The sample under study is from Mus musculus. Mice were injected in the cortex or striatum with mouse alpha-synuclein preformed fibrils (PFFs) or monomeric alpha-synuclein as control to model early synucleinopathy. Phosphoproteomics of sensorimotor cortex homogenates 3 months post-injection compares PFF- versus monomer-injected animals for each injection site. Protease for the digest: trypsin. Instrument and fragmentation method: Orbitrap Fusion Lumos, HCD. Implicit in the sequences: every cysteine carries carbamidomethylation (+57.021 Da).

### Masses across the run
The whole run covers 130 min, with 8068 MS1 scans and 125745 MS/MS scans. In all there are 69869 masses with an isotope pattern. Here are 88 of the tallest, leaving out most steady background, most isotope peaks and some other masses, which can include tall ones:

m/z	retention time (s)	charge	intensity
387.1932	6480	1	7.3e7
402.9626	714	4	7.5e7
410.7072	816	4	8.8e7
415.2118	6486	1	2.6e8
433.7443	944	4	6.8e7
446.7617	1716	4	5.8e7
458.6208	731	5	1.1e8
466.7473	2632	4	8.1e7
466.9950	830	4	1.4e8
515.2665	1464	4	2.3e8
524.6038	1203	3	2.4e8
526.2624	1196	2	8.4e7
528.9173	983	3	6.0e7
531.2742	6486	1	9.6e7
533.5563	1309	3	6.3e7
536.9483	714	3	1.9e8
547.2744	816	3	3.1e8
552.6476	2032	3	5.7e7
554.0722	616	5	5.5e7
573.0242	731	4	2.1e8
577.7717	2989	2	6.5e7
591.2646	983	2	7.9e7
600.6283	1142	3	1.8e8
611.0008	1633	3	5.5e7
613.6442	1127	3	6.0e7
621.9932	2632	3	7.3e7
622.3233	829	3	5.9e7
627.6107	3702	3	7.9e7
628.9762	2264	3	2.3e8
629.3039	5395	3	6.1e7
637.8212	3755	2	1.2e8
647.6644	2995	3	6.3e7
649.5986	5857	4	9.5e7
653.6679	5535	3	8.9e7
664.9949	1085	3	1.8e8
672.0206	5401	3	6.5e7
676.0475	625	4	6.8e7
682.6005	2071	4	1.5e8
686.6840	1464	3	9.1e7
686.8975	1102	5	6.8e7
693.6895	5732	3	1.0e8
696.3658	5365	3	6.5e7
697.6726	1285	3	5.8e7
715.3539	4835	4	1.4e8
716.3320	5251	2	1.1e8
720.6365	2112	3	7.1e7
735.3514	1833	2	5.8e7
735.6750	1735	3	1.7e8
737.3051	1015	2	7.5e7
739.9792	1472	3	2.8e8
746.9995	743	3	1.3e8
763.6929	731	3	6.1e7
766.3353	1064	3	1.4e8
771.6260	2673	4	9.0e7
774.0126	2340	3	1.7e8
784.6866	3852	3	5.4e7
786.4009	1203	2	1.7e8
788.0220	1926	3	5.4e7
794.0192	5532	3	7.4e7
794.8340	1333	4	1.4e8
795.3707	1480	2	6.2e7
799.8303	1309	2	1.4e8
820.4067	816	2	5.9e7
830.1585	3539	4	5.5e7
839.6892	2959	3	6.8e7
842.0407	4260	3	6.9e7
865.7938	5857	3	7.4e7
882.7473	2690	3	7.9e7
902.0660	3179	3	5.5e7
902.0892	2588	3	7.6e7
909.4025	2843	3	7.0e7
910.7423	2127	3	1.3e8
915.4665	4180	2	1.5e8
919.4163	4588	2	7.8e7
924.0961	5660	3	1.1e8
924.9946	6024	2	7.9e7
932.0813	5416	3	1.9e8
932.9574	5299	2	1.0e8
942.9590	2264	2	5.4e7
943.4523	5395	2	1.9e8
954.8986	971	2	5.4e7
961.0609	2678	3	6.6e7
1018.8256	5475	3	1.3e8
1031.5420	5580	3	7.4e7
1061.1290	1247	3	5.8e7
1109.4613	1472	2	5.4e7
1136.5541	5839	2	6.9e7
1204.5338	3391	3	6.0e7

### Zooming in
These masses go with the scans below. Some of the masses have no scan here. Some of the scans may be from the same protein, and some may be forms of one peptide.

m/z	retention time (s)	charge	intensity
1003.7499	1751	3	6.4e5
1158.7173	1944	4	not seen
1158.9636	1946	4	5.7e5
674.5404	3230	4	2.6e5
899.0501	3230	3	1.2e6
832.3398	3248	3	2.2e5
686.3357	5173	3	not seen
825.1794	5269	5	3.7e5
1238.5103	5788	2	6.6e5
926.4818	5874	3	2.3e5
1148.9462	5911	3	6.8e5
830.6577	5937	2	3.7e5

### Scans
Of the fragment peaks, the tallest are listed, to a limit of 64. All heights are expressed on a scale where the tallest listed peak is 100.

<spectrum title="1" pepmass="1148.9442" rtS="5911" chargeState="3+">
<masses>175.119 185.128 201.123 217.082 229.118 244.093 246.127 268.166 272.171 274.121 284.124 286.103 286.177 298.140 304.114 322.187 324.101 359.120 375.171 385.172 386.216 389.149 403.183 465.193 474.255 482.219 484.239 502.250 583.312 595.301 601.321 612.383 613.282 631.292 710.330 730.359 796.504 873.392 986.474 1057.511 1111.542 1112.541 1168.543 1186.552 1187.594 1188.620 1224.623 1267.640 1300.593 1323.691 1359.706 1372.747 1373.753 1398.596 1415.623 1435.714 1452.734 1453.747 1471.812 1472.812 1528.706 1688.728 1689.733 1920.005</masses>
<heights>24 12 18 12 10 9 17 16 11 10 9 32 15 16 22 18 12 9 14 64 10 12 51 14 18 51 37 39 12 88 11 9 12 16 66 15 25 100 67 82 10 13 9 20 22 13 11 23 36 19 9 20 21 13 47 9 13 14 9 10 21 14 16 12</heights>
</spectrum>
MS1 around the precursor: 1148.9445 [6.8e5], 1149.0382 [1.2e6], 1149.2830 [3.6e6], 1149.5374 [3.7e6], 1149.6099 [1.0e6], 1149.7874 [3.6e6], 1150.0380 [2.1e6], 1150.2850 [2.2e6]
Likeliest peptide: LATLGGSQALGLDSEIGNFEVGKEFDALLINPR (90%)
Source protein: Guanine deaminase (Gda, Q9R111)
Ions assigned:
* 175.119 = y(1)
* 272.171 = y(2)
* 386.216 = y(3)
* 612.383 = y(5)
* 796.504 = y(7)
* 1372.747 = y(12)
* 1323.691 = y(24)^2+
* 185.128 = b(2)
* 286.177 = b(3)
* 1267.640 = b(25)^2+
* 268.166 = b(3)-H2O
* 1373.753 = y(12) iso1

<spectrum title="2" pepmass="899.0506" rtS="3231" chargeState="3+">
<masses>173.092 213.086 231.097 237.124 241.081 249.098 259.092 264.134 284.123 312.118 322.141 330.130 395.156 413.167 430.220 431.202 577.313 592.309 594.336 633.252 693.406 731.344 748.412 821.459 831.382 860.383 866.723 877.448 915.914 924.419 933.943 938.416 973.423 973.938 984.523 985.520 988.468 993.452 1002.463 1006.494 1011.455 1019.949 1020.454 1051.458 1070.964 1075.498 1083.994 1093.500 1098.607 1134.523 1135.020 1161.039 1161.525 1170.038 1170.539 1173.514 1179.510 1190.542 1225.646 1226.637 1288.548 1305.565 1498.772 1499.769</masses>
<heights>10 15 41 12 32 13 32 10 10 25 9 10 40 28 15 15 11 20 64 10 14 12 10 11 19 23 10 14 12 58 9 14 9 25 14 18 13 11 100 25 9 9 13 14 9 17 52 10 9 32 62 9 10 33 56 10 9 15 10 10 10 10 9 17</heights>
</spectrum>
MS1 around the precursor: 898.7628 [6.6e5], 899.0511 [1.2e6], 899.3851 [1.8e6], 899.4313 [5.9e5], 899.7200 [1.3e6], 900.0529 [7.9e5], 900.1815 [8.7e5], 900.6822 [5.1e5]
Likeliest peptide: EEATYGVWAERDS(ph)DEERPSFGGK (99%)
Source protein: Tuftelin-interacting protein 11 (Tfip11, Q9ERA6)
Ions assigned:
* 592.309 = y(6)
* 748.412 = y(7)
* 877.448 = y(8)
* 1006.494 = y(9)
* 1051.458 = y(18)^2+
* 259.092 = b(2)
* 330.130 = b(3)
* 430.220 = y(8)-H2O^2+
* 1190.542 = y(11)-H3PO4
* 1305.565 = y(12)-H3PO4
* 731.344 = y(13)-H3PO4^2+
* 831.382 = y(15)-H3PO4^2+
* 924.419 = y(16)-H3PO4^2+
* 1002.463 = y(18)-H3PO4^2+
* 1083.994 = y(19)-H3PO4^2+
* 1134.523 = y(20)-H3PO4^2+
* 1170.038 = y(21)-H3PO4^2+
* 241.081 = b(2)-H2O
* 312.118 = b(3)-H2O
* 413.167 = b(4)-H2O
* 633.252 = b(6)-H2O
* 231.097 = a(2)
* 173.092 = internal AT
* 322.141 = internal TYG
* 1135.020 = y(20)-H3PO4^2+ iso1
* 1170.539 = y(21)-H3PO4^2+ iso1

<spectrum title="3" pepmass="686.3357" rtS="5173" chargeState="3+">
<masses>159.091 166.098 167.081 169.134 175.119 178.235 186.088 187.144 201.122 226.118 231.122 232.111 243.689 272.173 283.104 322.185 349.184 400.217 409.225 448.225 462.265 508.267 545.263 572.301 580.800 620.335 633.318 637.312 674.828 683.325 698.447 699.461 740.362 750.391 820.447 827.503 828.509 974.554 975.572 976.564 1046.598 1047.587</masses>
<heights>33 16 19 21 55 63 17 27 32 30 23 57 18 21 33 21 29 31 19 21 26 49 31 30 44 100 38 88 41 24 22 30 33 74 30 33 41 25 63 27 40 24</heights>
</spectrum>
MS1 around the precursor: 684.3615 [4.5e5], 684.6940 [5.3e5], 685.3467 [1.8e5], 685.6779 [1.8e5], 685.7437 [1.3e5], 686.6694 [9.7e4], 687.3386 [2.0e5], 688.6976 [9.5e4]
Likeliest peptide: no peptide assigned

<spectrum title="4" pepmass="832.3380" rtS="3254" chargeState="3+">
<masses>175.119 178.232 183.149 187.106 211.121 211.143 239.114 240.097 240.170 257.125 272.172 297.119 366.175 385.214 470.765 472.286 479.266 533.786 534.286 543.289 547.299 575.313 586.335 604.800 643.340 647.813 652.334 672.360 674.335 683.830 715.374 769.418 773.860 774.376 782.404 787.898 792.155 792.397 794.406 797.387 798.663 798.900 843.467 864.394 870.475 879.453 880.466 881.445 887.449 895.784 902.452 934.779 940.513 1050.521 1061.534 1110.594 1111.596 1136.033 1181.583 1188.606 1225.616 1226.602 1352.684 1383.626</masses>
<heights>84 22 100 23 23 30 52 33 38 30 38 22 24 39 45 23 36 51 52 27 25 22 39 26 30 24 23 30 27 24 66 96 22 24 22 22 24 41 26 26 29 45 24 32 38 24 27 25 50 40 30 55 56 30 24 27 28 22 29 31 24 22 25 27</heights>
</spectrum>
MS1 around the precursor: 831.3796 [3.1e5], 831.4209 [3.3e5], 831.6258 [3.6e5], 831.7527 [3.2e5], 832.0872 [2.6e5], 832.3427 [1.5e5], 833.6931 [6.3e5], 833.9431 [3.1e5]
Likeliest peptide: unassigned

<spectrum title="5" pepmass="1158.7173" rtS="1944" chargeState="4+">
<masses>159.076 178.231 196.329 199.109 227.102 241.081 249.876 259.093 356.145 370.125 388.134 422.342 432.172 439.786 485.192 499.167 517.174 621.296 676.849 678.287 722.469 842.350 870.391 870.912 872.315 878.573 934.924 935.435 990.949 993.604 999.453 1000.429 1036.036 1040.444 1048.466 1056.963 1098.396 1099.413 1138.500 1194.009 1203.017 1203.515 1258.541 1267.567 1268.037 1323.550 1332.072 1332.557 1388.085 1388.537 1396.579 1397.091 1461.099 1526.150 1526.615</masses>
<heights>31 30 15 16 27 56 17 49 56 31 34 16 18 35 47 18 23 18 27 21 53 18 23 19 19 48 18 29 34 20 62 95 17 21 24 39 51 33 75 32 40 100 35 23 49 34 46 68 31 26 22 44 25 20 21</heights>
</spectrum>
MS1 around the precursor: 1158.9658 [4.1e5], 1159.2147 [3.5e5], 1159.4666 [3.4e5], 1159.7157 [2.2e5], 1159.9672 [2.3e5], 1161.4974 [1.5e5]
Likeliest peptide: SAAGS(ph)EKEEEPEEEEEEEEEYDEEEEEEDDDRPPKKPR (75%) / S(ph)AAGSEKEEEPEEEEEEEEEYDEEEEEEDDDRPPKKPR (10%)
Source protein: Transcription elongation factor SPT5 (Supt5h, O55201)
Ions assigned (best match):
* 722.469 = y(6)
* 878.573 = y(7)
* 439.786 = y(7)^2+
* 993.604 = y(8)
* 676.849 = y(11)^2+
* 934.924 = y(15)^2+
* 999.453 = y(16)^2+
* 1056.963 = y(17)^2+
* 1138.500 = y(18)^2+
* 1203.017 = y(19)^2+
* 1332.072 = y(21)^2+
* 1396.579 = y(22)^2+
* 1461.099 = y(23)^2+
* 159.076 = b(2)
* 356.145 = b(7)^2+
* 1098.396 = b(10)
* 990.949 = y(16)-NH3^2+
* 1048.466 = y(17)-NH3^2+
* 1194.009 = y(19)-H2O^2+
* 1258.541 = y(20)-H2O^2+
* 1323.550 = y(21)-NH3^2+
* 1388.085 = y(22)-NH3^2+
* 485.192 = b(6)-H3PO4
* 1000.429 = b(10)-H3PO4
* 678.287 = b(13)-H3PO4^2+
* 199.109 = internal EP-CO
* 227.102 = internal EP
* 241.081 = internal EE-H2O
* 259.093 = internal EE
* 370.125 = internal EEE-H2O
* 388.134 = internal EEE
* 517.174 = internal EEEE
* 1203.515 = y(19)^2+ iso1
* 1397.091 = y(22)^2+ iso1

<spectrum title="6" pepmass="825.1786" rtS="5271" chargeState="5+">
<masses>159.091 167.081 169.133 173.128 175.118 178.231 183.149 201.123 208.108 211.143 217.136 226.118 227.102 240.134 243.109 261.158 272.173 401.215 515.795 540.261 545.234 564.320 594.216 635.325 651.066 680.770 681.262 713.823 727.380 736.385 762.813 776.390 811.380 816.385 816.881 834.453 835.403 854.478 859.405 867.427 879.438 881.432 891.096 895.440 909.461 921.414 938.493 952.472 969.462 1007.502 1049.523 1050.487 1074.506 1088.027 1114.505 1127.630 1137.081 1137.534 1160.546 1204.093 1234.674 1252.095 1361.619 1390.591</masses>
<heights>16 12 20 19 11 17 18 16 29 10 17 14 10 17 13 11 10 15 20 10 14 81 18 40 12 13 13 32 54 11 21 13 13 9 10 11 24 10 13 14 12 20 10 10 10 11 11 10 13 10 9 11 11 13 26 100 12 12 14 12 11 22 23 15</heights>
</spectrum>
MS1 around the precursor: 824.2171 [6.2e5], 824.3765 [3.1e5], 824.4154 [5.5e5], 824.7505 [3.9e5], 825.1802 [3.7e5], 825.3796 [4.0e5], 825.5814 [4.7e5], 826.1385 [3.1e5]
Likeliest peptide: IMNQASEFYLASS(ph)PPSGSFMDDSAMHIPPGLKPHPER (55%) / IMNQASEFYLAS(ph)SPPSGSFMDDSAMHIPPGLKPHPER (20%) / IMNQASEFY(ph)LASSPPSGSFMDDSAMHIPPGLKPHPER (10%)
Source protein: 5'-AMP-activated protein kinase catalytic subunit alpha-2 (Prkaa2, Q8BRK8)
Ions assigned (best match):
* 175.118 = y(1)
* 401.215 = y(3)
* 635.325 = y(5)
* 515.795 = y(9)^2+
* 1127.630 = y(10)
* 564.320 = y(10)^2+
* 1088.027 = y(19)^2+
* 1252.095 = y(23)^2+
* 867.427 = y(24)^3+
* 921.414 = b(8)
* 540.261 = b(5)-H2O
* 217.136 = a(2)

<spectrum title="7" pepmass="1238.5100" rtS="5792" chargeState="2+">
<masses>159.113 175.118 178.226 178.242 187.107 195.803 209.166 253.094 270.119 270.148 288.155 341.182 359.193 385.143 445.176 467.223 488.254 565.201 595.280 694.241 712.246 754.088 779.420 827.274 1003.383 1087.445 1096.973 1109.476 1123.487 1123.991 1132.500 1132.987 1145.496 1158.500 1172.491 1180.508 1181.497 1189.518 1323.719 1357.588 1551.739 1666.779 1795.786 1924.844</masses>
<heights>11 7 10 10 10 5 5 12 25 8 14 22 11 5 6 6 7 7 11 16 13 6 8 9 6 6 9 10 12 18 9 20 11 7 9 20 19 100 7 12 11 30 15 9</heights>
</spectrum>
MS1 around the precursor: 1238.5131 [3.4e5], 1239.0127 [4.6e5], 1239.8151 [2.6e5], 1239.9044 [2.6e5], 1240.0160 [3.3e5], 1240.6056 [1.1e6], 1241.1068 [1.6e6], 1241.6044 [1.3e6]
Likeliest peptide: SVTAFFNWLREAEDEES(ph)DHN (90%)
Source protein: Eukaryotic translation initiation factor 4 gamma 1 (Eif4g1, Q6NZJ6)
Ions assigned:
* 270.119 = y(2)
* 385.143 = y(3)
* 187.107 = b(2)
* 288.155 = b(3)
* 359.193 = b(4)
* 1551.739 = b(13)
* 1666.779 = b(14)
* 1924.844 = b(16)
* 1172.491 = b(19)^2+
* 253.094 = y(2)-NH3
* 712.246 = y(6)-H3PO4
* 827.274 = y(7)-H3PO4
* 270.148 = b(3)-H2O
* 341.182 = b(4)-H2O
* 488.254 = b(5)-H2O
* 1123.487 = b(19)-H3PO4^2+
* 159.113 = a(2)
* 1189.518 = parent-H3PO4^2+
* 1123.991 = b(19)-H3PO4^2+ iso1

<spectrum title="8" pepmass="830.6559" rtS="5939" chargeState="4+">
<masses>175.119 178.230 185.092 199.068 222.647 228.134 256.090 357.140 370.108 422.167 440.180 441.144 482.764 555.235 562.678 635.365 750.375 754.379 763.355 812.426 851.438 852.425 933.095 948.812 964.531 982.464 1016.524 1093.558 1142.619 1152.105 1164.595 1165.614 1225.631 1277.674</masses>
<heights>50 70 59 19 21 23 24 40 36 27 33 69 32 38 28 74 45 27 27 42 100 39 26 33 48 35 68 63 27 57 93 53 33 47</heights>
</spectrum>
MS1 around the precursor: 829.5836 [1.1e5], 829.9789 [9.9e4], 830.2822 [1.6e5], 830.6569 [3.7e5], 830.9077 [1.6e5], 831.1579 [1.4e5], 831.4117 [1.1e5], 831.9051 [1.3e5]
Likeliest peptide: N(deam)GTTTACYFGTIHTDSSLILAEITDKFGQR selected as M+1 (90%)
Source protein: Guanine deaminase (Gda, Q9R111)
Ions assigned:
* 175.119 = y(1)
* 635.365 = y(5)
* 750.375 = y(6)
* 851.438 = y(7)
* 964.531 = y(8)
* 482.764 = y(8)^2+
* 1093.558 = y(9)
* 1164.595 = y(10)
* 1277.674 = y(11)
* 1142.619 = y(21)-H2O^2+
* 256.090 = b(3)-H2O
* 357.140 = b(4)-H2O

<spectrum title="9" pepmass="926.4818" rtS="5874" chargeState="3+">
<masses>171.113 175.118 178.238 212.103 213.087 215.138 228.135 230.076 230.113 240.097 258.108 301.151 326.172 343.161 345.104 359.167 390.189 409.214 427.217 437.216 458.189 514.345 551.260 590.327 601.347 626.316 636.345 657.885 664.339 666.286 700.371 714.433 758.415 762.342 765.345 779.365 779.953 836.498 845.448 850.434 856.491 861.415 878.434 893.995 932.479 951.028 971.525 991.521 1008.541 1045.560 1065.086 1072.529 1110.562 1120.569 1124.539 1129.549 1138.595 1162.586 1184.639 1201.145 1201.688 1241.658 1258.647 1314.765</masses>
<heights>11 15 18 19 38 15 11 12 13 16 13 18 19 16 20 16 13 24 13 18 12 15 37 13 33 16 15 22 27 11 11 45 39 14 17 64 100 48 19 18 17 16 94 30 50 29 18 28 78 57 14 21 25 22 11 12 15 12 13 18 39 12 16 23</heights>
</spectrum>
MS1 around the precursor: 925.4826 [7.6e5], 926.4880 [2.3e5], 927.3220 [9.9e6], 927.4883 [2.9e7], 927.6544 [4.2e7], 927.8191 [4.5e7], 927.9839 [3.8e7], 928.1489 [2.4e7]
Likeliest peptide: MLAKDELVSILQRCIEVLDSSTEK (90%)
Source protein: Origin recognition complex subunit 3 (Orc3, Q9JK30)
Ions assigned:
* 551.260 = y(5)
* 666.286 = y(6)
* 779.365 = y(7)
* 390.189 = y(7)^2+
* 878.434 = y(8)
* 1120.569 = y(10)
* 1045.560 = y(18)^2+
* 1201.145 = b(21)^2+
* 762.342 = y(7)-NH3
* 861.415 = y(8)-NH3
* 1258.647 = y(22)-NH3^2+
* 991.521 = b(17)-NH3^2+

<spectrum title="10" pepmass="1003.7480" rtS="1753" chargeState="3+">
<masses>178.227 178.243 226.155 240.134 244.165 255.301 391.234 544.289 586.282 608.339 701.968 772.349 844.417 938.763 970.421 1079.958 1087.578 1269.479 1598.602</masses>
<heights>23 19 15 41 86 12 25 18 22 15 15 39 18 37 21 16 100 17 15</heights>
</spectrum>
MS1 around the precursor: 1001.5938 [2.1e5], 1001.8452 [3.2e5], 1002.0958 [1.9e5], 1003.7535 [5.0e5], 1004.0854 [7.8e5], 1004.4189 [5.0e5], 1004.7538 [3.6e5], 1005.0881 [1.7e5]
Likeliest peptide: KGAAEEADS(ph)EDS(ph)DAEEKPVKQEDFPK (90%)
Source protein: Tuftelin-interacting protein 11 (Tfip11, Q9ERA6)
Ions assigned:
* 244.165 = y(2)
* 391.234 = y(3)
* 1087.578 = y(9)
* 544.289 = y(9)^2+
* 608.339 = y(10)^2+
* 586.282 = b(6)
* 772.349 = b(8)
* 226.155 = y(2)-H2O
* 240.134 = b(3)-NH3

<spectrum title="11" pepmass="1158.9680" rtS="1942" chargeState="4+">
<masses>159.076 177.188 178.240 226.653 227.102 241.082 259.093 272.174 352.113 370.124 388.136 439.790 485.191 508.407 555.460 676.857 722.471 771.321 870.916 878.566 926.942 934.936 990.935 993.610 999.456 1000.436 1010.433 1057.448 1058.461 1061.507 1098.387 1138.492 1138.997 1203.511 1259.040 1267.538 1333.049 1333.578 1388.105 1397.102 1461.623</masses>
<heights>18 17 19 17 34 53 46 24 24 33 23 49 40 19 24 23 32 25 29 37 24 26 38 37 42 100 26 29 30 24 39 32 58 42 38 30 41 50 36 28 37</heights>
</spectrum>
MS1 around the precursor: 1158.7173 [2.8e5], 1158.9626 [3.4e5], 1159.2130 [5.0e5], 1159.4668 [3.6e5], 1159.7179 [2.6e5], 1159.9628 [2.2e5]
Likeliest peptide: SAAGS(ph)EKEEEPEEEEEEEEEYDEEEEEEDDDRPPKKPR selected as M+1 (80%) / S(ph)AAGSEKEEEPEEEEEEEEEYDEEEEEEDDDRPPKKPR selected as M+1 (10%)
Source protein: Transcription elongation factor SPT5 (Supt5h, O55201)
Ions assigned (best match):
* 272.174 = y(2)
* 722.471 = y(6)
* 878.566 = y(7)
* 439.790 = y(7)^2+
* 993.610 = y(8)
* 676.857 = y(11)^2+
* 934.936 = y(15)^2+
* 999.456 = y(16)^2+
* 1138.492 = y(18)^2+
* 1267.538 = y(20)^2+
* 159.076 = b(2)
* 1098.387 = b(10)
* 990.935 = y(16)-NH3^2+
* 1259.040 = y(20)-NH3^2+
* 485.191 = b(6)-H3PO4
* 1000.436 = b(10)-H3PO4
* 227.102 = internal EP
* 241.082 = internal EE-H2O
* 259.093 = internal EE
* 370.124 = internal EEE-H2O
* 388.136 = internal EEE
* 1138.997 = y(18)^2+ iso1

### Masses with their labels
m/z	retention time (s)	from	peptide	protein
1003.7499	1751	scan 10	KGAAEEADS(ph)EDS(ph)DAEEKPVKQEDFPK	Tfip11
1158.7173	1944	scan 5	SAAGS(ph)EKEEEPEEEEEEEEEYDEEEEEEDDDRPPKKPR (site uncertain)	Supt5h
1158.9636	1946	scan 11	SAAGS(ph)EKEEEPEEEEEEEEEYDEEEEEEDDDRPPKKPR selected as M+1 (site uncertain)	Supt5h
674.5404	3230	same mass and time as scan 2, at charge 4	EEATYGVWAERDS(ph)DEERPSFGGK	Tfip11
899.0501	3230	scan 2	EEATYGVWAERDS(ph)DEERPSFGGK	Tfip11
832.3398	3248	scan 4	unlabelled	-
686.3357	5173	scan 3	unlabelled	-
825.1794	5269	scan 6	IMNQASEFYLASS(ph)PPSGSFMDDSAMHIPPGLKPHPER (site uncertain)	Prkaa2
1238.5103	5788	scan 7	SVTAFFNWLREAEDEES(ph)DHN	Eif4g1
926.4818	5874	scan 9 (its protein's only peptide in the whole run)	MLAKDELVSILQRCIEVLDSSTEK	Orc3 (rests on one peptide)
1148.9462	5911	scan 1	LATLGGSQALGLDSEIGNFEVGKEFDALLINPR	Gda
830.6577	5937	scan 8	N(deam)GTTTACYFGTIHTDSSLILAEITDKFGQR selected as M+1	Gda

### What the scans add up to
- Scans 1 and 8: 2 peptides of Guanine deaminase (Gda, Q9R111). These scans cover residues 134-163 and 371-403 of its 454 residues.
- Scans 2 and 10: 2 peptides of Tuftelin-interacting protein 11 (Tfip11, Q9ERA6). These scans cover residues 48-70 and 88-113 of its 838 residues.